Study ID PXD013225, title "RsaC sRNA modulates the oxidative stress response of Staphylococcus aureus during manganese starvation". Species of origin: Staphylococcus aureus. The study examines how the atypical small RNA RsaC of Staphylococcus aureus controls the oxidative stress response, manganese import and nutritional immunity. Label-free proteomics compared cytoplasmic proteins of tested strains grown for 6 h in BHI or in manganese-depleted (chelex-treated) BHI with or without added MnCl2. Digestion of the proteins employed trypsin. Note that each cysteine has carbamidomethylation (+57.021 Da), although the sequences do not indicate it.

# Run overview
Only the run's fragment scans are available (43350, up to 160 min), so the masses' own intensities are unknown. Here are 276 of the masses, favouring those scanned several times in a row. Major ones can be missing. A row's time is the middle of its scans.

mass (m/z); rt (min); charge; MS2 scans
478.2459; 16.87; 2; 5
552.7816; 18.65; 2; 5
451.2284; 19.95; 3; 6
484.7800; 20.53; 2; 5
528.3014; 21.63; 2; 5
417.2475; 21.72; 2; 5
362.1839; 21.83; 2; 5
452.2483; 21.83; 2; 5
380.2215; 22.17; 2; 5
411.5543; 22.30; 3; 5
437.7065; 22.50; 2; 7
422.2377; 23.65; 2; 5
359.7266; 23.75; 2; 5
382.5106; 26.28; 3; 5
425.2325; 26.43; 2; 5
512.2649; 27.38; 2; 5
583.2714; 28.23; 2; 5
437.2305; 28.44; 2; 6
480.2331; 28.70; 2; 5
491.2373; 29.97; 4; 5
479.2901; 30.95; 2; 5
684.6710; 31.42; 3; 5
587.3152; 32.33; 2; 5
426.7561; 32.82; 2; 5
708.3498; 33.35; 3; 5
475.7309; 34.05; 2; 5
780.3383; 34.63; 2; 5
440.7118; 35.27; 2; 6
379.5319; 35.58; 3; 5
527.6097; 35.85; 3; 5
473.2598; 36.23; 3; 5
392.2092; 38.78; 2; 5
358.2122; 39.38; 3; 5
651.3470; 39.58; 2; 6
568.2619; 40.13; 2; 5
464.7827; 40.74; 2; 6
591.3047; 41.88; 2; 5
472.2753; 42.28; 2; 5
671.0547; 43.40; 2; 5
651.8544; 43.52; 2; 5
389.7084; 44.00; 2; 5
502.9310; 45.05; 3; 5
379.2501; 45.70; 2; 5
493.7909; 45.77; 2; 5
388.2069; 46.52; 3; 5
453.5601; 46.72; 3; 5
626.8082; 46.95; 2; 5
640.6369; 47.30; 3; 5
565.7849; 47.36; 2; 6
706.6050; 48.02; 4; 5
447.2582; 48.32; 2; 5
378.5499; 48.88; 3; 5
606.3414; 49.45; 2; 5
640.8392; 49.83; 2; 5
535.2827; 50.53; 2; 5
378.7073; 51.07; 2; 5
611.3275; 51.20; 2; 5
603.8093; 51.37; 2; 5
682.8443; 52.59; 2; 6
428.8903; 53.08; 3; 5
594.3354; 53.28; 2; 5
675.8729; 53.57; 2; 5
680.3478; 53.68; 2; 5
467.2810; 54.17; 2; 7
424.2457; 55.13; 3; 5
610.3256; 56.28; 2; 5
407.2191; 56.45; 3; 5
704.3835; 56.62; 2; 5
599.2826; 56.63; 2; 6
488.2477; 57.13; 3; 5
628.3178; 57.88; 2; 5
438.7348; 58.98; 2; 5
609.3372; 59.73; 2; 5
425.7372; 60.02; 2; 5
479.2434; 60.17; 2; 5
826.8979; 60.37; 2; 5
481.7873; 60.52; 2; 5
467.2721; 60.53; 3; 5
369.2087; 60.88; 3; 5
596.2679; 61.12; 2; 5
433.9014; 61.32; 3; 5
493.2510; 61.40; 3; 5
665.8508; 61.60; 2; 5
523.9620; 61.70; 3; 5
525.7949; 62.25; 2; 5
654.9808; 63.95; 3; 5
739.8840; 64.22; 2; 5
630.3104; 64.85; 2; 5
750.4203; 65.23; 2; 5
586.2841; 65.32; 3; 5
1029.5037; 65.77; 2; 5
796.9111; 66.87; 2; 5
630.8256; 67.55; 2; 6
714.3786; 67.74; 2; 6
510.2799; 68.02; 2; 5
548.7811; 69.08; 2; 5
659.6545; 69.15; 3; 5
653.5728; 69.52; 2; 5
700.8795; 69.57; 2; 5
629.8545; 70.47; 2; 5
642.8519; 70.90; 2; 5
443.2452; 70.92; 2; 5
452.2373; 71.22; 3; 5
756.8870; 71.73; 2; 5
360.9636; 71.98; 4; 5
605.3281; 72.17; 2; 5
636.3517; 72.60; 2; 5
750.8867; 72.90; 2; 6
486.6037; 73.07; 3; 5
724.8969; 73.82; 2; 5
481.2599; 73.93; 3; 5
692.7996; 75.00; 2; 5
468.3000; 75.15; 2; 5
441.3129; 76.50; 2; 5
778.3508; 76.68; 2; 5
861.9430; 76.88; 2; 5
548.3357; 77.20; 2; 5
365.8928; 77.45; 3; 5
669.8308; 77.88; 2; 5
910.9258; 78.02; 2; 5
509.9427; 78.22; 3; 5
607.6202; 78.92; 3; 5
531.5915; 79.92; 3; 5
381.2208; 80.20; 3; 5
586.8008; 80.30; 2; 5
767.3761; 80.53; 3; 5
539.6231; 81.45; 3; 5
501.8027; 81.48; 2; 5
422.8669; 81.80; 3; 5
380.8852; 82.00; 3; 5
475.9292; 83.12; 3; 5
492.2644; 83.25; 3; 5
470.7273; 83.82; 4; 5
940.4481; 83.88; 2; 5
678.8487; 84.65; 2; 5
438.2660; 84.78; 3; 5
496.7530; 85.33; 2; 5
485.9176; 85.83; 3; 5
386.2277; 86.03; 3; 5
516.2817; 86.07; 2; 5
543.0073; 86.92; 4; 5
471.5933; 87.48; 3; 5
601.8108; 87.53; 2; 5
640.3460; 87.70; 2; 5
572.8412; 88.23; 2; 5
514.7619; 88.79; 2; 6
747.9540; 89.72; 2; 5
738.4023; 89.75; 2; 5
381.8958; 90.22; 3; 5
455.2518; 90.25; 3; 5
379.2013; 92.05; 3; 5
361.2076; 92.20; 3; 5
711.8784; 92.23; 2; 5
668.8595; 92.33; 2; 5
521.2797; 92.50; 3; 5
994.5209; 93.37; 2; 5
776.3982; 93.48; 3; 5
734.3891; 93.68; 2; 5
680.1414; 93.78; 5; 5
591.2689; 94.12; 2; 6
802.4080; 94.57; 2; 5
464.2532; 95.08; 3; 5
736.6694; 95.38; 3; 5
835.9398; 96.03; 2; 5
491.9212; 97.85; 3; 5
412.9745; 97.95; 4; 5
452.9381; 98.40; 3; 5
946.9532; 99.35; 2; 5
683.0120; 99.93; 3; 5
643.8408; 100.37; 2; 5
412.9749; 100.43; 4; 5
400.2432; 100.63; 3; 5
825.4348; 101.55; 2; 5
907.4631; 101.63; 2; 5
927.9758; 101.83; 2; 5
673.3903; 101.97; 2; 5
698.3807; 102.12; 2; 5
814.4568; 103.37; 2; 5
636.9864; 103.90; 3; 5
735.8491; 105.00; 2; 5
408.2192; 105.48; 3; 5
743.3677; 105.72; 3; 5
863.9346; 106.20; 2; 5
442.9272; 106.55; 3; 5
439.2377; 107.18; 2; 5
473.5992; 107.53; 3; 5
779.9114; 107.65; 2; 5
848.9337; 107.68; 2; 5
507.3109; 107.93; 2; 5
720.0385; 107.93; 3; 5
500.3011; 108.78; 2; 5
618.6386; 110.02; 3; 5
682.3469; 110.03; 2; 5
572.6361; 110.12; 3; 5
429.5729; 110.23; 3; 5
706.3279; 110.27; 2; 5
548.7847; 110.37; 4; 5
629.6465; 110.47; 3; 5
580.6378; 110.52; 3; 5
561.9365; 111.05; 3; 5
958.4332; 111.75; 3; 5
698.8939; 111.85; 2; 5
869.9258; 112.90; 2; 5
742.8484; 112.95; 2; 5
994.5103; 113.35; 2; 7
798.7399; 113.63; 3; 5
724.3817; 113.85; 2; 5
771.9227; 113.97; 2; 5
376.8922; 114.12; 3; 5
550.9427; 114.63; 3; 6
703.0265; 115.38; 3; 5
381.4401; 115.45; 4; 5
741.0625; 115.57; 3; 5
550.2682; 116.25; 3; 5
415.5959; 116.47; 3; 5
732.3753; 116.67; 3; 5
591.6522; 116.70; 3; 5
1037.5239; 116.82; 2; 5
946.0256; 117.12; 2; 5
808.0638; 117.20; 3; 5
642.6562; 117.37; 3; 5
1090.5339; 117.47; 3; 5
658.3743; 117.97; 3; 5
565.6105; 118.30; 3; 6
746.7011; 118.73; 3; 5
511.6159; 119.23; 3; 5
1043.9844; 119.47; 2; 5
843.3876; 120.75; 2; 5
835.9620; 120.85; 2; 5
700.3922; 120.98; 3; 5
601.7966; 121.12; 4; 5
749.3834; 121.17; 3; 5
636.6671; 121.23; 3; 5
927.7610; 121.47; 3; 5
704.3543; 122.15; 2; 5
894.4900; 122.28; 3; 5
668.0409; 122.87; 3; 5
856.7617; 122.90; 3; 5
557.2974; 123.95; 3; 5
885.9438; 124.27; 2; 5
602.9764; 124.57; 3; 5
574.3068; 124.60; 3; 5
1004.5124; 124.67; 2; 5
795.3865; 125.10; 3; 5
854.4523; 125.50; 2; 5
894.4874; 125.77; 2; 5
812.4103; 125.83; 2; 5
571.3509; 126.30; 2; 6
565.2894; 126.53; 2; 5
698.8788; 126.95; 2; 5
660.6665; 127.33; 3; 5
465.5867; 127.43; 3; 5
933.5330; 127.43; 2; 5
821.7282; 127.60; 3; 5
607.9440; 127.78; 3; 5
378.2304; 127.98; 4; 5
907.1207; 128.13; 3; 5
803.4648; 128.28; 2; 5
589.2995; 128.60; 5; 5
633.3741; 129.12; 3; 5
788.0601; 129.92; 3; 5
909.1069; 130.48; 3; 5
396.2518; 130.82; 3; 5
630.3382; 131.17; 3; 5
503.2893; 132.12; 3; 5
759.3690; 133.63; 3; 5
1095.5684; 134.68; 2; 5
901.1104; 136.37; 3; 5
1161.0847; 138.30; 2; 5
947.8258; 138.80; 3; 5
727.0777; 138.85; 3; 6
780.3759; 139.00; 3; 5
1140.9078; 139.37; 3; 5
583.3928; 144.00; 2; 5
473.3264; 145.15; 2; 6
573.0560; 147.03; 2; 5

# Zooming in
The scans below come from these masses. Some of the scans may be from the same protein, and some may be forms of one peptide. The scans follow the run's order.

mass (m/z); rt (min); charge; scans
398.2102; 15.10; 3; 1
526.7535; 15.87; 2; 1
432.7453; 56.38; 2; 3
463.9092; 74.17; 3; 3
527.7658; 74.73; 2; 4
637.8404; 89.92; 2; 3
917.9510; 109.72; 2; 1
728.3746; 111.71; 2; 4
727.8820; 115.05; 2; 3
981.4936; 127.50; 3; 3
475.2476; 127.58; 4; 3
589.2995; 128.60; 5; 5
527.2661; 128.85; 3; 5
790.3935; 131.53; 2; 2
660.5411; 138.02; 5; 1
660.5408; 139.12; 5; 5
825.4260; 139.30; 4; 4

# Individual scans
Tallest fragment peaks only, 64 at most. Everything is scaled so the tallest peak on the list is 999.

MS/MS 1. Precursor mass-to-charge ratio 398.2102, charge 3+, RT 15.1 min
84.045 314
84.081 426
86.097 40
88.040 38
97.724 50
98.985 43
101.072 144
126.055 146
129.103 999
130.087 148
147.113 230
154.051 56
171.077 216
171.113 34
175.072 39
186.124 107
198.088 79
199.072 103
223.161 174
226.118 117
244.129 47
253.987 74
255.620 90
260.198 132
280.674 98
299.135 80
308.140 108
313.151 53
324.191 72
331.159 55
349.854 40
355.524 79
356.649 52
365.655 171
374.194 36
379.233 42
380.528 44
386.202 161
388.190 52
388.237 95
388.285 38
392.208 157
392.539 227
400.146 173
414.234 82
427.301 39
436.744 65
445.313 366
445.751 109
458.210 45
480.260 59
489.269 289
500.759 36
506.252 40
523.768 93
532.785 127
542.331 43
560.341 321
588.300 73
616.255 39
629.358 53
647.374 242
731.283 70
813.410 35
Putative peptide: QSSDKSN[Deamidated]GKLK
Estimated probability: 0.99
From: MntC (mntC, Q8VQS9)
Peak annotations: 147.113 -> y1; 260.198 -> y2; 445.313 -> y4; 223.161 -> y4++; 560.341 -> y5; 280.674 -> y5++; 647.374 -> y6; 324.191 -> y6++; 388.237 -> y7++; 445.751 -> y8++; 489.269 -> y9++; 532.785 -> y10++; 355.524 -> y10+++; 523.768 -> b10++; 129.103 -> y1-H2O; 130.087 -> y1-NH3; 427.301 -> y4-H2O; 629.358 -> y6-H2O; 379.233 -> y7-H2O++; 436.744 -> y8-H2O++; 480.260 -> y9-H2O++; 198.088 -> b2-H2O; 199.072 -> b2-NH3; 400.146 -> b4-H2O; 616.255 -> b6-NH3; 308.140 -> b6-H2O++; 731.283 -> b7-NH3; 365.655 -> b7-H2O++; 458.210 -> b9-H2O++; 101.072 -> a1; 392.208 -> precursor-H2O+++; 392.539 -> precursor-NH3+++; 175.072 -> internal SS; 186.124 -> internal GK; 244.129 -> internal DK; 313.151 -> internal SDK-H2O; 331.159 -> internal SDK; 414.234 -> internal N[Deamidated]GKL; 84.045 -> Imm-Q-NH3; 84.081 -> Imm-K-NH3; 86.097 -> Imm-L/I; 88.040 -> Imm-D

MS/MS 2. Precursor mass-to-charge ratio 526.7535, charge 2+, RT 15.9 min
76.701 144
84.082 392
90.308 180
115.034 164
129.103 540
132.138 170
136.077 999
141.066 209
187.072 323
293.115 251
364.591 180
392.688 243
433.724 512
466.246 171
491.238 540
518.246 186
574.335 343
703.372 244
Putative peptide: ADYEKQGNK
Estimated probability: 0.99
From: MntC (mntC, Q8VQS9)
Peak annotations: 574.335 -> y5; 703.372 -> y6; 433.724 -> y7++; 491.238 -> y8++; 187.072 -> b2; 129.103 -> y1-H2O; 518.246 -> precursor-NH3++; 293.115 -> internal YE; 84.082 -> Imm-K-NH3; 136.077 -> Imm-Y

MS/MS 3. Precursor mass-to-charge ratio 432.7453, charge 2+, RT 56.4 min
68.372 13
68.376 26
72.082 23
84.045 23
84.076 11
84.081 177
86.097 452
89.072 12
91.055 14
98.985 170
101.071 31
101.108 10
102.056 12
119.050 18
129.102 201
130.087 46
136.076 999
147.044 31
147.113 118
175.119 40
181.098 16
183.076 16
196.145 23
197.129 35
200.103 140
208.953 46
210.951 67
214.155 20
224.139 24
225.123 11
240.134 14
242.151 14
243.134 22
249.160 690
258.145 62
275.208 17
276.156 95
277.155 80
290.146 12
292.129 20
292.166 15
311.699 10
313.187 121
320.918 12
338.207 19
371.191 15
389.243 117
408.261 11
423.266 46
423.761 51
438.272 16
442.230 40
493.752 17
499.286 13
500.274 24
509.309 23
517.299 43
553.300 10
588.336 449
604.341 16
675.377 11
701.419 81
Putative peptide: YIAQLEK
Estimated probability: 0.99
From: MntC (mntC, Q8VQS9)
Peak annotations: 147.113 -> y1; 276.156 -> y2; 389.243 -> y3; 517.299 -> y4; 588.336 -> y5; 701.419 -> y6; 277.155 -> b2; 129.102 -> y1-H2O; 130.087 -> y1-NH3; 258.145 -> y2-H2O; 499.286 -> y4-H2O; 500.274 -> y4-NH3; 249.160 -> a2; 200.103 -> internal AQ; 214.155 -> internal QL-CO; 225.123 -> internal LE-H2O; 242.151 -> internal QL; 243.134 -> internal LE; 313.187 -> internal IAQ; 371.191 -> internal QLE; 442.230 -> internal AQLE; 84.045 -> Imm-E-H2O; 84.081 -> Imm-K-NH3; 86.097 -> Imm-L/I; 101.071 -> Imm-Q; 101.108 -> Imm-K; 102.056 -> Imm-E; 136.076 -> Imm-Y

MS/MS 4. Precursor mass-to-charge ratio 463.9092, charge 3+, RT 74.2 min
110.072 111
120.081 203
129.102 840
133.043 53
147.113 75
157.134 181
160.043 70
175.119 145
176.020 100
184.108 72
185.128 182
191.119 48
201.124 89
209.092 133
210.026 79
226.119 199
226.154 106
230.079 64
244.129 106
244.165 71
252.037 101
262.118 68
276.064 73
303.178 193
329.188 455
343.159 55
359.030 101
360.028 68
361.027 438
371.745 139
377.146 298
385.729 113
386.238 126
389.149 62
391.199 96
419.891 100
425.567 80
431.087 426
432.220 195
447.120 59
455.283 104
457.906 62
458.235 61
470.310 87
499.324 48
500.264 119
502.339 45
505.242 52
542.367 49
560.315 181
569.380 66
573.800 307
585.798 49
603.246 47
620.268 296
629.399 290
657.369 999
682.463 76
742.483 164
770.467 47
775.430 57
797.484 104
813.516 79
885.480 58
Putative peptide: DKFNDIPKEQR
Estimated probability: 0.99
From: MntC (mntC, Q8VQS9)
Peak annotations: 175.119 -> y1; 303.178 -> y2; 432.220 -> y3; 560.315 -> y4; 657.369 -> y5; 329.188 -> y5++; 385.729 -> y6++; 885.480 -> y7; 500.264 -> y8++; 573.800 -> y9++; 425.567 -> y10+++; 244.129 -> b2; 391.199 -> b3; 505.242 -> b4; 620.268 -> b5; 226.119 -> b2-H2O; 603.246 -> b5-NH3; 457.906 -> precursor-H2O+++; 458.235 -> precursor-NH3+++; 226.154 -> internal PK; 230.079 -> internal ND; 262.118 -> internal FN; 343.159 -> internal NDI; 377.146 -> internal FND; 120.081 -> Imm-F

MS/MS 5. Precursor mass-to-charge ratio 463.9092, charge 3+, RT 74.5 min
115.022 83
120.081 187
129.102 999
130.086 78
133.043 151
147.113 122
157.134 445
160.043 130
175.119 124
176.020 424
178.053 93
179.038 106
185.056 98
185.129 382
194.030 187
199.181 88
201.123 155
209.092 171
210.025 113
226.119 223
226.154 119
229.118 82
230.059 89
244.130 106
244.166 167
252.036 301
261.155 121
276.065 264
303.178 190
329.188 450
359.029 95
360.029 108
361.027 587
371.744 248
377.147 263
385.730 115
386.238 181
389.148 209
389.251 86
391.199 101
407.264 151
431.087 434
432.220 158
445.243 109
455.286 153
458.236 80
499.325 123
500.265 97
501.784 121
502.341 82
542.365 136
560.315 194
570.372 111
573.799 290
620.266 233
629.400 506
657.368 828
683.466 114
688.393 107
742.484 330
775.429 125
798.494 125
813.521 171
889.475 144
Same precursor as scan 4 and at about the same time. The peaks in common include that scan's y2, y3, y4, y5, y5++, y6++, y8++ and y9++.
Putative peptide: DKFNDIPKEQR
Estimated probability: 0.99
From: MntC (mntC, Q8VQS9)
Peak annotations: 175.119 -> y1; 303.178 -> y2; 432.220 -> y3; 560.315 -> y4; 657.368 -> y5; 329.188 -> y5++; 385.730 -> y6++; 500.265 -> y8++; 573.799 -> y9++; 244.130 -> b2; 391.199 -> b3; 620.266 -> b5; 226.119 -> b2-H2O; 458.236 -> precursor-NH3+++; 377.147 -> internal FND; 120.081 -> Imm-F
Another precursor seems to contribute: CDILNSGELKNK (3+, m/z 464.24): 147.113 -> y1; 261.155 -> y2; 276.065 -> b2; 389.148 -> b3; 389.251 -> y3; 775.429 -> y7; 889.475 -> y8

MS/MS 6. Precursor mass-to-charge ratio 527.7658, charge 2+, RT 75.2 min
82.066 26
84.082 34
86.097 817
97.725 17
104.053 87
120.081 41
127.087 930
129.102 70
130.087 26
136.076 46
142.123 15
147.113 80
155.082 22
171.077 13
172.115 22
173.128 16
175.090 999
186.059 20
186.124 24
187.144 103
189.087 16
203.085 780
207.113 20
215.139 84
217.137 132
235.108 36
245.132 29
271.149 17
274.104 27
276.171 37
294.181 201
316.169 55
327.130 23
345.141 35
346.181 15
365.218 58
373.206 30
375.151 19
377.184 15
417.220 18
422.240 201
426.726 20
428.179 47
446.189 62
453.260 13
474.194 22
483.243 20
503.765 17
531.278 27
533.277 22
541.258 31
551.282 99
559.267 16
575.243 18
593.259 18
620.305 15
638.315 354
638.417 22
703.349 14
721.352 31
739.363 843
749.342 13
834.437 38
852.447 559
Putative peptide: AMITSEGAFK
Estimated probability: 0.99
From: MntC (mntC, Q8VQS9)
Peak annotations: 147.113 -> y1; 294.181 -> y2; 365.218 -> y3; 422.240 -> y4; 551.282 -> y5; 638.315 -> y6; 739.363 -> y7; 852.447 -> y8; 426.726 -> y8++; 203.085 -> b2; 316.169 -> b3; 417.220 -> b4; 129.102 -> y1-H2O; 130.087 -> y1-NH3; 276.171 -> y2-H2O; 533.277 -> y5-H2O; 620.305 -> y6-H2O; 721.352 -> y7-H2O; 834.437 -> y8-H2O; 483.243 -> y9-H2O++; 175.090 -> a2; 171.077 -> internal TS-H2O; 187.144 -> internal IT-CO; 189.087 -> internal TS; 215.139 -> internal IT; 217.137 -> internal MI-CO; 245.132 -> internal MI; 274.104 -> internal SEG; 345.141 -> internal SEGA; 346.181 -> internal MIT; 375.151 -> internal TSEG; 84.082 -> Imm-K-NH3; 86.097 -> Imm-L/I; 104.053 -> Imm-M; 120.081 -> Imm-F

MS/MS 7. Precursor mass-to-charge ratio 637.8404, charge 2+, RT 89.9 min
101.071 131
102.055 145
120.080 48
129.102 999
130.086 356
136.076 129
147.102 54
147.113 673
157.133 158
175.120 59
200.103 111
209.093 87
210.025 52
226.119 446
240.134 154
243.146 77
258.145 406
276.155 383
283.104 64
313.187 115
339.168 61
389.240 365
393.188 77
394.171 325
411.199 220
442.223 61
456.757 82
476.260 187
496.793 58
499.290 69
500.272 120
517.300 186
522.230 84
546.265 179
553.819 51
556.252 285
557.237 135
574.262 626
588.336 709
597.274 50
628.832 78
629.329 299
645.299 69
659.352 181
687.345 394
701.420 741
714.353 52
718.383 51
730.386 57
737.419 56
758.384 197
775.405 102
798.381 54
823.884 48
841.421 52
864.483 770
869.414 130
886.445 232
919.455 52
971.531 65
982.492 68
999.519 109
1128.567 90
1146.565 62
Compared with scan 3, this peptide measures about 410.19 Da heavier. The peaks in common include scan 3's y1, y2, y3, y4, y5 and y6. Moved by the same mass: that scan's b2 to 687.345 (b6 here).
Putative peptide: [Gln->pyro-Glu]-QGNKYIAQLEK
Estimated probability: 0.99
From: MntC (mntC, Q8VQS9)
Peak annotations: 147.113 -> y1; 276.155 -> y2; 389.240 -> y3; 517.300 -> y4; 588.336 -> y5; 701.420 -> y6; 864.483 -> y7; 496.793 -> y8++; 553.819 -> y9++; 283.104 -> b3; 411.199 -> b4; 574.262 -> b5; 687.345 -> b6; 758.384 -> b7; 886.445 -> b8; 999.519 -> b9; 500.272 -> b9++; 1128.567 -> b10; 129.102 -> y1-H2O; 130.086 -> y1-NH3; 258.145 -> y2-H2O; 499.290 -> y4-H2O; 393.188 -> b4-H2O; 394.171 -> b4-NH3; 556.252 -> b5-H2O; 557.237 -> b5-NH3; 869.414 -> b8-NH3; 982.492 -> b9-NH3; 546.265 -> a5; 659.352 -> a6; 730.386 -> a7; 971.531 -> a9; 628.832 -> precursor-H2O++; 629.329 -> precursor-NH3++; 200.103 -> internal AQ; 243.146 -> internal NK; 313.187 -> internal IAQ; 101.071 -> Imm-Q; 102.055 -> Imm-E; 136.076 -> Imm-Y

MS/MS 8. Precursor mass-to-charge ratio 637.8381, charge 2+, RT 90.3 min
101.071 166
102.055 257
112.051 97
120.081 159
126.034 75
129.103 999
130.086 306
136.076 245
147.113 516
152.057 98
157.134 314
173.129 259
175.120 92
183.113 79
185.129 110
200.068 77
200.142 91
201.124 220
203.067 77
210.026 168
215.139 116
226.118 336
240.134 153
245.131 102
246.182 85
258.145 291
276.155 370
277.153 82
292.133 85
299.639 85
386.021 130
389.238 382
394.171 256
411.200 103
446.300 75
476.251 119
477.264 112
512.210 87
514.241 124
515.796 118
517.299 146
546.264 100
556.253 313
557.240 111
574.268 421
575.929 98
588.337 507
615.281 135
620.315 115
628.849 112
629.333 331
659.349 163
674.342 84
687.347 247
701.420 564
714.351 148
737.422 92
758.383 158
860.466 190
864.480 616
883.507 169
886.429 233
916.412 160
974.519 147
The same precursor as scan 7 and at about the same time. The peaks in common include that scan's b7, y1, y2, y3, y4, y5, y6 and y7.
Putative peptide: [Gln->pyro-Glu]-QGNKYIAQLEK
Estimated probability: 0.99
From: MntC (mntC, Q8VQS9)
Peak annotations: 147.113 -> y1; 276.155 -> y2; 389.238 -> y3; 517.299 -> y4; 588.337 -> y5; 701.420 -> y6; 864.480 -> y7; 411.200 -> b4; 574.268 -> b5; 687.347 -> b6; 758.383 -> b7; 129.103 -> y1-H2O; 130.086 -> y1-NH3; 258.145 -> y2-H2O; 394.171 -> b4-NH3; 556.253 -> b5-H2O; 557.240 -> b5-NH3; 546.264 -> a5; 659.349 -> a6; 629.333 -> precursor-NH3++; 157.134 -> internal IA-CO; 185.129 -> internal IA; 277.153 -> internal YI; 476.251 -> internal YIAQ; 101.071 -> Imm-Q; 102.055 -> Imm-E; 136.076 -> Imm-Y

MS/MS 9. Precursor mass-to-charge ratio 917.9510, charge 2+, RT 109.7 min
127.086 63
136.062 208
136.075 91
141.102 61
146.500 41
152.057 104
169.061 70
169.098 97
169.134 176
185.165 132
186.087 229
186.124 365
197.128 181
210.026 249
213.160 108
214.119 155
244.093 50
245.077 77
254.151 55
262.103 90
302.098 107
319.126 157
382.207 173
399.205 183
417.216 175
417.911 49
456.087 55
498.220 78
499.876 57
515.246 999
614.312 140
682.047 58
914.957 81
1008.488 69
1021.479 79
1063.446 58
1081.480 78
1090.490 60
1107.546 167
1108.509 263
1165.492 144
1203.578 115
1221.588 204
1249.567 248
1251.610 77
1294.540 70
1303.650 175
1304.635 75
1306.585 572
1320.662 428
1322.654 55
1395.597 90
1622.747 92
Putative peptide: NVGGDNVDIHSIVPVGQD
Estimated probability: 0.90
From: MntC (mntC, Q8VQS9)
Peak annotations: 262.103 -> y2; 319.126 -> y3; 515.246 -> y5; 614.312 -> y6; 214.119 -> b2; 1021.479 -> b10; 1108.509 -> b11; 1221.588 -> b12; 1320.662 -> b13; 244.093 -> y2-H2O; 245.077 -> y2-NH3; 302.098 -> y3-NH3; 498.220 -> y5-NH3; 1090.490 -> b11-H2O; 1203.578 -> b12-H2O; 1303.650 -> b13-NH3; 186.124 -> a2; 169.134 -> internal VP-CO; 185.165 -> internal IV-CO; 186.087 -> internal GQ; 197.128 -> internal VP; 213.160 -> internal IV; 254.151 -> internal PVG; 382.207 -> internal PVGQ

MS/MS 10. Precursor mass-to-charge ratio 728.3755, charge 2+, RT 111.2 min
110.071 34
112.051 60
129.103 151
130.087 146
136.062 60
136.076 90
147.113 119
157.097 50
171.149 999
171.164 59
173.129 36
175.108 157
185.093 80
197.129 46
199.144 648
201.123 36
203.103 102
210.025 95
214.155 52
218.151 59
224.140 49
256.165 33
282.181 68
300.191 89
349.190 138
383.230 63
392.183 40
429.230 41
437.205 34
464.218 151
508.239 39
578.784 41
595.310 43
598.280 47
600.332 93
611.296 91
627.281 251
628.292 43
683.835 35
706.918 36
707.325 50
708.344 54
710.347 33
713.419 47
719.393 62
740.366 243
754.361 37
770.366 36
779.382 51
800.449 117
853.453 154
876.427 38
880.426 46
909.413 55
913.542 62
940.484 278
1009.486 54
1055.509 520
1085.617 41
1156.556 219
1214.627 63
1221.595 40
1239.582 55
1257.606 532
Putative peptide: VVTTN[Deamidated]SILYDMAK
Estimated probability: 0.99
From: MntC (mntC, Q8VQS9)
Peak annotations: 147.113 -> y1; 218.151 -> y2; 349.190 -> y3; 464.218 -> y4; 627.281 -> y5; 740.366 -> y6; 853.453 -> y7; 940.484 -> y8; 1055.509 -> y9; 1156.556 -> y10; 578.784 -> y10++; 1257.606 -> y11; 199.144 -> b2; 300.191 -> b3; 129.103 -> y1-H2O; 130.087 -> y1-NH3; 201.123 -> y2-NH3; 282.181 -> b3-H2O; 383.230 -> b4-H2O; 171.149 -> a2; 175.108 -> internal TT-CO; 185.093 -> internal TT-H2O; 203.103 -> internal TT; 392.183 -> internal LYD; 136.076 -> Imm-Y

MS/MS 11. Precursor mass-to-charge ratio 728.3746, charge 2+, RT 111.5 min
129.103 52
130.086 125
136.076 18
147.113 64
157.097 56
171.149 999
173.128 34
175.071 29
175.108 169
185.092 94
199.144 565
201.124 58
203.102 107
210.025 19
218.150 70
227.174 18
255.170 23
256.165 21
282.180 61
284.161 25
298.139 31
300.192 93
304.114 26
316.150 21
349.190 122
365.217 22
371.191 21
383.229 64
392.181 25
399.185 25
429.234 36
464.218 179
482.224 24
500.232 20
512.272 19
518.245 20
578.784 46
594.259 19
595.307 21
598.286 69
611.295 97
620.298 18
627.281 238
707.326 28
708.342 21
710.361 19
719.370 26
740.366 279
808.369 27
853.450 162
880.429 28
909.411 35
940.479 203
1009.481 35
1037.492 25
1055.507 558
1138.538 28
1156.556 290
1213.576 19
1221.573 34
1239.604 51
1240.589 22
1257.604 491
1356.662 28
The same precursor as scan 10 and at about the same time. Recurring here: that scan's y5, y6, y7, y8, y9, y10, y10++ and y11.
Putative peptide: VVTTN[Deamidated]SILYDMAK
Estimated probability: 0.99
From: MntC (mntC, Q8VQS9)
Peak annotations: 147.113 -> y1; 218.150 -> y2; 349.190 -> y3; 464.218 -> y4; 627.281 -> y5; 740.366 -> y6; 853.450 -> y7; 940.479 -> y8; 1055.507 -> y9; 1156.556 -> y10; 578.784 -> y10++; 1257.604 -> y11; 1356.662 -> y12; 199.144 -> b2; 300.192 -> b3; 129.103 -> y1-H2O; 130.086 -> y1-NH3; 201.124 -> y2-NH3; 1037.492 -> y9-H2O; 1138.538 -> y10-H2O; 1239.604 -> y11-H2O; 620.298 -> y11-H2O++; 282.180 -> b3-H2O; 383.229 -> b4-H2O; 1221.573 -> b11-NH3; 171.149 -> a2; 719.370 -> precursor-H2O++; 175.108 -> internal TT-CO; 185.092 -> internal TT-H2O; 203.102 -> internal TT; 227.174 -> internal IL; 298.139 -> internal N[Deamidated]SI-H2O; 304.114 -> internal TN[Deamidated]S; 316.150 -> internal N[Deamidated]SI; 392.181 -> internal LYD; 429.234 -> internal N[Deamidated]SIL; 136.076 -> Imm-Y

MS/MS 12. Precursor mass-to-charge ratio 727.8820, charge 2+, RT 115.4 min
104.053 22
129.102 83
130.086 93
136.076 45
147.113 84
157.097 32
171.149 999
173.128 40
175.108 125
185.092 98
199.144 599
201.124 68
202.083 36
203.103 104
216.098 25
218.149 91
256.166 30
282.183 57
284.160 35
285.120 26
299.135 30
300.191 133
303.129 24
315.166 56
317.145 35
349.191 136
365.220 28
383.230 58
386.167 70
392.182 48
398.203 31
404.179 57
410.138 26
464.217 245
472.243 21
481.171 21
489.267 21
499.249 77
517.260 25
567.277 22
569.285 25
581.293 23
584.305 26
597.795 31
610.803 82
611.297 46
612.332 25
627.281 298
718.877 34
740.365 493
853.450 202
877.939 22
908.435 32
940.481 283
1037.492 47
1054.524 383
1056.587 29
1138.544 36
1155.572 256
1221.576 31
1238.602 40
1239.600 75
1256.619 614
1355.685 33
Against scan 11, the neutral mass is about 0.99 Da lighter. Shared peaks include scan 11's y1, y2, y3, y4, y5, y6, y7 and y8. Shifted by that mass: that scan's y9 to 1054.524, y10 to 1155.572, y11 to 1256.619, y12 to 1355.685.
Putative peptide: VVTTNSILYDMAK
Estimated probability: 0.99
From: MntC (mntC, Q8VQS9)
Peak annotations: 147.113 -> y1; 218.149 -> y2; 349.191 -> y3; 464.217 -> y4; 627.281 -> y5; 740.365 -> y6; 853.450 -> y7; 940.481 -> y8; 1054.524 -> y9; 1155.572 -> y10; 1256.619 -> y11; 1355.685 -> y12; 199.144 -> b2; 300.191 -> b3; 129.102 -> y1-H2O; 130.086 -> y1-NH3; 201.124 -> y2-NH3; 1037.492 -> y9-NH3; 1138.544 -> y10-NH3; 569.285 -> y10-H2O++; 1238.602 -> y11-H2O; 1239.600 -> y11-NH3; 282.183 -> b3-H2O; 383.230 -> b4-H2O; 584.305 -> b6-H2O; 171.149 -> a2; 718.877 -> precursor-H2O++; 175.108 -> internal TT-CO; 185.092 -> internal TT-H2O; 202.083 -> internal NS; 203.103 -> internal TT; 216.098 -> internal TN; 285.120 -> internal TNS-H2O; 299.135 -> internal TTN-H2O; 303.129 -> internal TNS; 315.166 -> internal NSI; 317.145 -> internal TTN; 392.182 -> internal LYD; 404.179 -> internal TTNS; 410.138 -> internal YDM; 481.171 -> internal YDMA; 104.053 -> Imm-M; 136.076 -> Imm-Y

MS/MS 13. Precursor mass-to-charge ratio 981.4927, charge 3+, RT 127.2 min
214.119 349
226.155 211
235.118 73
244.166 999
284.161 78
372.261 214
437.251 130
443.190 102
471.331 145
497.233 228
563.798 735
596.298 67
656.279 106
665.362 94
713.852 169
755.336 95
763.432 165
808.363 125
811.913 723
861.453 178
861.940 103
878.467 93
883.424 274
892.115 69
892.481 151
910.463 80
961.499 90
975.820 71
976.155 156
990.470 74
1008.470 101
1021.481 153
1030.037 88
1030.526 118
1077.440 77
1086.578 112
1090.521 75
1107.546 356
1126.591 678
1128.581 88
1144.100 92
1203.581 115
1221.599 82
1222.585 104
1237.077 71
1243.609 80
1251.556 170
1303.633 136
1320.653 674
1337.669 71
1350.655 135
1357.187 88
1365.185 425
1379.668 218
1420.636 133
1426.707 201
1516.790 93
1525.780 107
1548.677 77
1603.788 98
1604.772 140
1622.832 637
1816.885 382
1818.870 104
Relative to scan 9, the neutral mass is about 1107.57 Da heavier. The peaks in common include scan 9's b2, b10, b12 and b13. Shifted by that mass: scan 9's y3 to 1426.707 (y12 here), y5 to 1622.832 (y14 here).
Putative peptide: NVGGDNVDIHSIVPVGQDPHEYEVKPK
Estimated probability: 0.99
From: MntC (mntC, Q8VQS9)
Peak annotations: 244.166 -> y2; 372.261 -> y3; 471.331 -> y4; 763.432 -> y6; 892.481 -> y7; 1126.591 -> y9; 563.798 -> y9++; 1426.707 -> y12; 713.852 -> y12++; 1525.780 -> y13; 1622.832 -> y14; 811.913 -> y14++; 861.453 -> y15++; 961.499 -> y17++; 1030.037 -> y18++; 1086.578 -> y19++; 1144.100 -> y20++; 1365.185 -> y25++; 910.463 -> y25+++; 214.119 -> b2; 443.190 -> b5; 1021.481 -> b10; 1221.599 -> b12; 1320.653 -> b13; 1516.790 -> b15; 1816.885 -> b18; 1090.521 -> b21++; 226.155 -> y2-H2O; 1203.581 -> b12-H2O; 1303.633 -> b13-NH3; 975.820 -> precursor-NH3+++; 235.118 -> internal PH; 437.251 -> internal HSIV; 497.233 -> internal PVGQD; 755.336 -> internal PHEYEV; 976.155 -> precursor-NH3+++ isotope

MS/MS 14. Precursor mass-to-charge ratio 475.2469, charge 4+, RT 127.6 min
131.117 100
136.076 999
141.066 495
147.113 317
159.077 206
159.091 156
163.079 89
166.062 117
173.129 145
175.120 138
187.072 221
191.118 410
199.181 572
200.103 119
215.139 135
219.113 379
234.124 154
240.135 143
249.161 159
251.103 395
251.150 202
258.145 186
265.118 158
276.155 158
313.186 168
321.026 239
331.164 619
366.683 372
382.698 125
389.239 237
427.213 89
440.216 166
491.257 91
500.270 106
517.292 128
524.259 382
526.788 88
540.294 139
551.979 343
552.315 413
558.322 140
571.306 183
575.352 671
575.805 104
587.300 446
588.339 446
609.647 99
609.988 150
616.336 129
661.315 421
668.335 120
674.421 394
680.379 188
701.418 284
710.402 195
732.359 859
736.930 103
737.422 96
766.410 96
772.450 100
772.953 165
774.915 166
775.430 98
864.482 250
Against scan 3, this peptide measures about 1033.48 Da heavier. Recurring here: scan 3's y1, y2, y3, y4, y5 and y6.
Putative peptide: ADYEKQGNKYIAQLEK
Estimated probability: 0.99
From: MntC (mntC, Q8VQS9)
Peak annotations: 147.113 -> y1; 276.155 -> y2; 389.239 -> y3; 517.292 -> y4; 588.339 -> y5; 701.418 -> y6; 864.482 -> y7; 710.402 -> y12++; 774.915 -> y13++; 571.306 -> y14+++; 609.647 -> y15+++; 187.072 -> b2; 258.145 -> y2-H2O; 500.270 -> y4-NH3; 766.410 -> y13-NH3++; 159.077 -> a2; 313.186 -> internal IAQ; 136.076 -> Imm-Y

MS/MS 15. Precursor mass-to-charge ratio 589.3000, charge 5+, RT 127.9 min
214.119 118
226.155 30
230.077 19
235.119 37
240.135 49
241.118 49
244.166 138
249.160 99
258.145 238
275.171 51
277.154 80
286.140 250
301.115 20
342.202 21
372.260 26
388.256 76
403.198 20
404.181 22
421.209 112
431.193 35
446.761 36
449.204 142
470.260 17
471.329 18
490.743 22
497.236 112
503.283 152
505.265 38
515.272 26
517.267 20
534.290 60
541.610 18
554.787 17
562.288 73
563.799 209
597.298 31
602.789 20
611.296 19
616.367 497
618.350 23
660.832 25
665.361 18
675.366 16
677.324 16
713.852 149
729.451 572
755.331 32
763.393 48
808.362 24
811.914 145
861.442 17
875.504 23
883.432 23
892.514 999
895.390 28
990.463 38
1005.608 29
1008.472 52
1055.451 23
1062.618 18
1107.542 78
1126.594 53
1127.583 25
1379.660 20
The same neutral mass as scan 13, at another charge. Recurring here: scan 13's y2, y3, y4, y9, y9++, y12++, y14++ and y15++.
Putative peptide: NVGGDNVDIHSIVPVGQDPHEYEVKPK
Estimated probability: 0.90
From: MntC (mntC, Q8VQS9)
Peak annotations: 244.166 -> y2; 372.260 -> y3; 471.329 -> y4; 515.272 -> y8++; 1126.594 -> y9; 563.799 -> y9++; 713.852 -> y12++; 763.393 -> y13++; 811.914 -> y14++; 541.610 -> y14+++; 861.442 -> y15++; 214.119 -> b2; 611.296 -> b12++; 660.832 -> b13++; 226.155 -> y2-H2O; 554.787 -> y9-H2O++; 602.789 -> b12-NH3++

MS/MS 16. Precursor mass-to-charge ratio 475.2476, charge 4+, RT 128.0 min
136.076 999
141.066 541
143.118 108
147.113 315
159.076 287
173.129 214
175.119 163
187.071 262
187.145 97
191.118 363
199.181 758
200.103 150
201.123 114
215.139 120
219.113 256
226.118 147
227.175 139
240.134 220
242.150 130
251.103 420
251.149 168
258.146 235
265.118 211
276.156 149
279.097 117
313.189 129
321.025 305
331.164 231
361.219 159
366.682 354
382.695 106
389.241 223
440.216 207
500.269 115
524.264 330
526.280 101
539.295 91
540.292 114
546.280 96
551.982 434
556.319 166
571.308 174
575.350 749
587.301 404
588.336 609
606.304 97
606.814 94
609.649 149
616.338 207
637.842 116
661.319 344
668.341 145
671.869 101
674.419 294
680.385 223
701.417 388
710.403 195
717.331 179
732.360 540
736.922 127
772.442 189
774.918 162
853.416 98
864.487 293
The same precursor as scan 14 and at about the same time. Shared peaks include scan 14's y3, y5, y6, y7, y12++, y13++, y14+++ and y15+++.
Putative peptide: ADYEKQGNKYIAQLEK
Estimated probability: 0.99
From: MntC (mntC, Q8VQS9)
Peak annotations: 147.113 -> y1; 276.156 -> y2; 389.241 -> y3; 588.336 -> y5; 701.417 -> y6; 864.487 -> y7; 710.403 -> y12++; 774.918 -> y13++; 571.308 -> y14+++; 609.649 -> y15+++; 187.071 -> b2; 258.146 -> y2-H2O; 500.269 -> y4-NH3; 637.842 -> y11-NH3++; 159.076 -> a2; 313.189 -> internal IAQ; 136.076 -> Imm-Y

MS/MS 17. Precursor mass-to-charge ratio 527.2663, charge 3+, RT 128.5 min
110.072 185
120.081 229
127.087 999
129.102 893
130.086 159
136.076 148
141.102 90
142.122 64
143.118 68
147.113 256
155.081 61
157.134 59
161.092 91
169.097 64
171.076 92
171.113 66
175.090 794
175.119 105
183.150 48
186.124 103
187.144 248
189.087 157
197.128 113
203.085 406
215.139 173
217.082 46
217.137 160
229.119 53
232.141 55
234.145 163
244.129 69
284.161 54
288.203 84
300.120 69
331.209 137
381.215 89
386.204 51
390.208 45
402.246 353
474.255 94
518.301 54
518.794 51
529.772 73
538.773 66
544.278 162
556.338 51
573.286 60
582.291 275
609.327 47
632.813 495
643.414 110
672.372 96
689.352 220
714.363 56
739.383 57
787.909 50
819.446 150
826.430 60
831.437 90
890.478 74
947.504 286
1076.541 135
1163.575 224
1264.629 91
Compared with scan 6, the neutral mass is about 525.26 Da heavier. Shared peaks include scan 6's b2 and y1. Moved by the same mass: scan 6's y2 to 819.446 (y6 here), y3 to 890.478 (y7 here), y4 to 947.504 (y8 here), y5 to 1076.541 (y9 here), y6 to 1163.575 (y10 here).
Putative peptide: AMITSEGAFKYFSK
Estimated probability: 0.99
From: MntC (mntC, Q8VQS9)
Peak annotations: 147.113 -> y1; 234.145 -> y2; 381.215 -> y3; 544.278 -> y4; 672.372 -> y5; 819.446 -> y6; 890.478 -> y7; 947.504 -> y8; 474.255 -> y8++; 1076.541 -> y9; 538.773 -> y9++; 1163.575 -> y10; 582.291 -> y10++; 1264.629 -> y11; 632.813 -> y11++; 689.352 -> y12++; 203.085 -> b2; 129.102 -> y1-H2O; 130.086 -> y1-NH3; 529.772 -> y9-H2O++; 573.286 -> y10-H2O++; 175.090 -> a2; 161.092 -> internal TS-CO; 171.076 -> internal TS-H2O; 187.144 -> internal IT-CO; 189.087 -> internal TS; 197.128 -> internal IT-H2O; 215.139 -> internal IT; 217.082 -> internal SE; 120.081 -> Imm-F; 136.076 -> Imm-Y

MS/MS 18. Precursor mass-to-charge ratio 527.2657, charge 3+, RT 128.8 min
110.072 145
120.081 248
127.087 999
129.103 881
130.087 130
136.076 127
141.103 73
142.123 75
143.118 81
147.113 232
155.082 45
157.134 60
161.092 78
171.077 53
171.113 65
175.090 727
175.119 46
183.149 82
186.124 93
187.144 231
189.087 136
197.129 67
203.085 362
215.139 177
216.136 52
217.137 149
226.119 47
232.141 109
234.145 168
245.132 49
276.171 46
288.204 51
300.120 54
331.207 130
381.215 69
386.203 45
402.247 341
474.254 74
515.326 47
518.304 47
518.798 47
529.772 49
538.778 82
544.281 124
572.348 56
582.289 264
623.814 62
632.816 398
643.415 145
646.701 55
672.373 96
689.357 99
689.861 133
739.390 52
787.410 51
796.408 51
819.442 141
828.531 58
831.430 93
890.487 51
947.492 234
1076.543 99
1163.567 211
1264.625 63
The same precursor as scan 17 and at about the same time. The peaks in common include scan 17's y8++, y9, y9++, y10, y10++, y11, y11++ and y12++.
Putative peptide: AMITSEGAFKYFSK
Estimated probability: 0.99
From: MntC (mntC, Q8VQS9)
Peak annotations: 147.113 -> y1; 234.145 -> y2; 381.215 -> y3; 544.281 -> y4; 672.373 -> y5; 819.442 -> y6; 890.487 -> y7; 474.254 -> y8++; 1076.543 -> y9; 538.778 -> y9++; 1163.567 -> y10; 582.289 -> y10++; 1264.625 -> y11; 632.816 -> y11++; 689.357 -> y12++; 203.085 -> b2; 129.103 -> y1-H2O; 130.087 -> y1-NH3; 216.136 -> y2-H2O; 529.772 -> y9-H2O++; 623.814 -> y11-H2O++; 175.090 -> a2; 161.092 -> internal TS-CO; 171.077 -> internal TS-H2O; 187.144 -> internal IT-CO; 189.087 -> internal TS; 197.129 -> internal IT-H2O; 215.139 -> internal IT; 217.137 -> internal MI-CO; 245.132 -> internal MI; 276.171 -> internal FK; 120.081 -> Imm-F; 136.076 -> Imm-Y; 689.861 -> y12++ isotope

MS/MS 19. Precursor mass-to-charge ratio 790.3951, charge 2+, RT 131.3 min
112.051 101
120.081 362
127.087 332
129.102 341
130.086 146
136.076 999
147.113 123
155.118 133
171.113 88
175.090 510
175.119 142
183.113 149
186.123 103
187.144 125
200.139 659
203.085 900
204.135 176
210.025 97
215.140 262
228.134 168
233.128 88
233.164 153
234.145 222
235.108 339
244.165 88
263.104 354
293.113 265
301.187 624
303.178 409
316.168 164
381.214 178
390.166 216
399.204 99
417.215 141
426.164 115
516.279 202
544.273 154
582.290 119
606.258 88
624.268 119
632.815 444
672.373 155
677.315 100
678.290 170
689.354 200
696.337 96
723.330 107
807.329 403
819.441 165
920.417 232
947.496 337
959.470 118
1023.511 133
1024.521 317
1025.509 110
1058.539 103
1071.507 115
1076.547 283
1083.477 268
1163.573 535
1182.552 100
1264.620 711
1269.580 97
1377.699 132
Same neutral mass as scan 18, in a different charge state, but 2 min later. Shared peaks include that scan's y5, y6, y9, y10, y10++, y11, y11++ and y12++.
Putative peptide: AMITSEGAFKYFSK
Estimated probability: 0.99
From: MntC (mntC, Q8VQS9)
Peak annotations: 147.113 -> y1; 234.145 -> y2; 381.214 -> y3; 544.273 -> y4; 672.373 -> y5; 819.441 -> y6; 947.496 -> y8; 1076.547 -> y9; 1163.573 -> y10; 582.290 -> y10++; 1264.620 -> y11; 632.815 -> y11++; 1377.699 -> y12; 689.354 -> y12++; 203.085 -> b2; 316.168 -> b3; 417.215 -> b4; 129.102 -> y1-H2O; 130.086 -> y1-NH3; 1058.539 -> y9-H2O; 399.204 -> b4-H2O; 1182.552 -> b11-NH3; 175.090 -> a2; 187.144 -> internal IT-CO; 215.140 -> internal IT; 235.108 -> internal FS; 120.081 -> Imm-F; 136.076 -> Imm-Y

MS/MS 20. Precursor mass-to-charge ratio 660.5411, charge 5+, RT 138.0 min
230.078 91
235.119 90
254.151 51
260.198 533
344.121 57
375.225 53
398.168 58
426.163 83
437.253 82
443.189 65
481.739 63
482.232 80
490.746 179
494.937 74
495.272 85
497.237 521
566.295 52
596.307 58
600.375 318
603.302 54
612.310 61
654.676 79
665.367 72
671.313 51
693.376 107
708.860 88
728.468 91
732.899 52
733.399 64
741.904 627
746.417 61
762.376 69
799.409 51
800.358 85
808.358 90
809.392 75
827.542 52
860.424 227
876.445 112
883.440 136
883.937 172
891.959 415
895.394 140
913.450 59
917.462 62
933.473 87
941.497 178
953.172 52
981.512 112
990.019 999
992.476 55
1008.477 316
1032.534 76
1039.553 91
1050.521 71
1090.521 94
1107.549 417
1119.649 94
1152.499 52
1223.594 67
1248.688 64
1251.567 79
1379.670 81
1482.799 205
Compared with scan 15, this peptide measures about 356.21 Da heavier. Shifted by that mass, divided by the ion's charge: that scan's y2 to 600.375 (y5 here), y3 to 728.468 (y6 here), y4 to 827.542 (y7 here), y8++ to 693.376 (y11++ here), y9 to 1482.799 (y12 here).
Putative peptide: NVGGDNVDIHSIVPVGQDPHEYEVKPKDIK
Estimated probability: 0.99
From: MntC (mntC, Q8VQS9)
Peak annotations: 260.198 -> y2; 375.225 -> y3; 600.375 -> y5; 728.468 -> y6; 827.542 -> y7; 1119.649 -> y9; 1248.688 -> y10; 693.376 -> y11++; 1482.799 -> y12; 741.904 -> y12++; 494.937 -> y12+++; 799.409 -> y13++; 891.959 -> y15++; 941.497 -> y16++; 990.019 -> y17++; 1039.553 -> y18++; 443.189 -> b5; 1090.521 -> b21++; 732.899 -> y12-H2O++; 883.440 -> y15-NH3++; 981.512 -> y17-NH3++; 426.163 -> b5-NH3; 230.078 -> internal DN; 235.119 -> internal PH; 254.151 -> internal PVG; 344.121 -> internal GGDN; 398.168 -> internal GQDP; 437.253 -> internal HSIV; 497.237 -> internal PVGQD; 495.272 -> y12+++ isotope; 733.399 -> y12-H2O++ isotope; 883.937 -> y15-NH3++ isotope

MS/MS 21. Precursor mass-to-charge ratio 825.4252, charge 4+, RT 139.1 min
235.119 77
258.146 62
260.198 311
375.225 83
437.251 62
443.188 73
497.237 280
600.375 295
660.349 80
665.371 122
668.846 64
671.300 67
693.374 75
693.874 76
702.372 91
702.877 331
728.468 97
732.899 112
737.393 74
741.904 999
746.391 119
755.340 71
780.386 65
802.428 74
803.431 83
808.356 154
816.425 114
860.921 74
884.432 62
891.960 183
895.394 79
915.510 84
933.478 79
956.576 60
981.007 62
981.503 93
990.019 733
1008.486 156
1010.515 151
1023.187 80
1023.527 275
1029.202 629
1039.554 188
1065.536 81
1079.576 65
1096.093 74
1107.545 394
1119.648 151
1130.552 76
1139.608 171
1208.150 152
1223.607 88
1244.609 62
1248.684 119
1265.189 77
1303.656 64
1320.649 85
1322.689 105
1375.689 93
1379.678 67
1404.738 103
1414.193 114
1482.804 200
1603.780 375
Same neutral mass as scan 20, in a different charge state. Shared peaks include scan 20's y9, y10, y11++, y12, y12++, y15++, y17++ and y18++.
Putative peptide: NVGGDNVDIHSIVPVGQDPHEYEVKPKDIK
Estimated probability: 0.99
From: MntC (mntC, Q8VQS9)
Peak annotations: 260.198 -> y2; 375.225 -> y3; 600.375 -> y5; 728.468 -> y6; 956.576 -> y8; 1119.648 -> y9; 1248.684 -> y10; 693.374 -> y11++; 1482.804 -> y12; 741.904 -> y12++; 891.960 -> y15++; 990.019 -> y17++; 660.349 -> y17+++; 1039.554 -> y18++; 1096.093 -> y19++; 1139.608 -> y20++; 1208.150 -> y21++; 1029.202 -> y28+++; 443.188 -> b5; 1320.649 -> b13; 732.899 -> y12-H2O++; 981.007 -> y17-H2O++; 981.503 -> y17-NH3++; 235.119 -> internal PH; 437.251 -> internal HSIV; 497.237 -> internal PVGQD; 755.340 -> internal PHEYEV; 693.874 -> y11++ isotope

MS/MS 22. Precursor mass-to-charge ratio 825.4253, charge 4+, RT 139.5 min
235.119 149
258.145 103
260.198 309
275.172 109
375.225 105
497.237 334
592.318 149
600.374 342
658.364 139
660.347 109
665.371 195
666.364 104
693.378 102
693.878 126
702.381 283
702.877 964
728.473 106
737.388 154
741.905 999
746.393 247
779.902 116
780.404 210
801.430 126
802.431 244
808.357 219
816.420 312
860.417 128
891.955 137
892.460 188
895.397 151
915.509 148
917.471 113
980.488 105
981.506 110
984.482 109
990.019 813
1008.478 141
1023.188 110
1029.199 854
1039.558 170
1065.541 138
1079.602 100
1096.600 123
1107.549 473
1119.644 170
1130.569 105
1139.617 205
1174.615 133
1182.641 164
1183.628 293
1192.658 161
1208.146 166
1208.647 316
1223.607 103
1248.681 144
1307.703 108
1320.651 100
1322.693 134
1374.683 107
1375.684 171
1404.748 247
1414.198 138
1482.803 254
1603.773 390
The same precursor as scan 21 and at about the same time. Shared peaks include that scan's y12++, y15++, y17++, y17+++, y18++, y20++, y21++ and y28+++.
Putative peptide: NVGGDNVDIHSIVPVGQDPHEYEVKPKDIK
Estimated probability: 0.90
From: MntC (mntC, Q8VQS9)
Peak annotations: 260.198 -> y2; 375.225 -> y3; 600.374 -> y5; 728.473 -> y6; 1119.644 -> y9; 1248.681 -> y10; 693.378 -> y11++; 1482.803 -> y12; 741.905 -> y12++; 891.955 -> y15++; 990.019 -> y17++; 660.347 -> y17+++; 1039.558 -> y18++; 1139.617 -> y20++; 1208.146 -> y21++; 1029.199 -> y28+++; 1320.651 -> b13; 981.506 -> y17-NH3++; 497.237 -> internal PVGQD; 693.878 -> y11++ isotope; 892.460 -> y15++ isotope; 1208.647 -> y21++ isotope

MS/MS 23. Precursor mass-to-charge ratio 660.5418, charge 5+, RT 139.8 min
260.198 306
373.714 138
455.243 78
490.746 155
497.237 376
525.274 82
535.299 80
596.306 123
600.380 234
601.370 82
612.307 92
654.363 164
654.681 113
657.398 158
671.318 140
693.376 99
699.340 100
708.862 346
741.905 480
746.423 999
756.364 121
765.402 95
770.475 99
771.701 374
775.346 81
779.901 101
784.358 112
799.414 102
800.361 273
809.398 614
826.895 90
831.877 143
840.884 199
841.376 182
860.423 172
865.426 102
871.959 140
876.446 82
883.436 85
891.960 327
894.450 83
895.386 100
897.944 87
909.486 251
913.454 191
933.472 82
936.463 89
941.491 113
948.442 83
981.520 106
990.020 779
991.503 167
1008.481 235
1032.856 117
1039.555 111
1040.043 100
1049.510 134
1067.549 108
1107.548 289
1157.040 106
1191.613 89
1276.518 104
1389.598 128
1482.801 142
Same neutral mass as scan 22, at another charge and at about the same time. Shared peaks include that scan's y2, y5, y11++, y12, y12++, y15++, y17++ and y18++.
Putative peptide: NVGGDNVDIHSIVPVGQDPHEYEVKPKDIK
Estimated probability: 0.90
From: MntC (mntC, Q8VQS9)
Peak annotations: 260.198 -> y2; 600.380 -> y5; 693.376 -> y11++; 1482.801 -> y12; 741.905 -> y12++; 799.414 -> y13++; 891.960 -> y15++; 941.491 -> y16++; 990.020 -> y17++; 1039.555 -> y18++; 497.237 -> internal PVGQD

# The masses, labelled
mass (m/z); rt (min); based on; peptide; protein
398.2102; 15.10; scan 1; QSSDKSN[Deamidated]GKLK; mntC
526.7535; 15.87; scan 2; ADYEKQGNK; mntC
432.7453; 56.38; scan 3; YIAQLEK; mntC
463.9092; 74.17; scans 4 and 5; DKFNDIPKEQR; mntC
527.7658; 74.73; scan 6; AMITSEGAFK; mntC
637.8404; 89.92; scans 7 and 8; [Gln->pyro-Glu]-QGNKYIAQLEK; mntC
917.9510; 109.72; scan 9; NVGGDNVDIHSIVPVGQD; mntC
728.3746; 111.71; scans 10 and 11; VVTTN[Deamidated]SILYDMAK; mntC
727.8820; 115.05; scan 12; VVTTNSILYDMAK; mntC
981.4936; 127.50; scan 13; NVGGDNVDIHSIVPVGQDPHEYEVKPK; mntC
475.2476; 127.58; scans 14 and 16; ADYEKQGNKYIAQLEK; mntC
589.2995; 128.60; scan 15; NVGGDNVDIHSIVPVGQDPHEYEVKPK; mntC
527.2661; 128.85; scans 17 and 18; AMITSEGAFKYFSK; mntC
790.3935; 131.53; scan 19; AMITSEGAFKYFSK; mntC
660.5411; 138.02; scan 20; NVGGDNVDIHSIVPVGQDPHEYEVKPKDIK; mntC
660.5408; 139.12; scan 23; NVGGDNVDIHSIVPVGQDPHEYEVKPKDIK; mntC
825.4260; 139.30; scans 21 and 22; NVGGDNVDIHSIVPVGQDPHEYEVKPKDIK; mntC

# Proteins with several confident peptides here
- Scans 1, 2, 3, 4, 5, 6, 7, 8, 9, 10, 11, 12, 13, 14, 15, 16, 17, 18, 19, 20, 21, 22 and 23: 12 peptides of MntC (mntC, Q8VQS9). These scans cover residues 24-77, 168-183 and 193-217 of its 312 residues.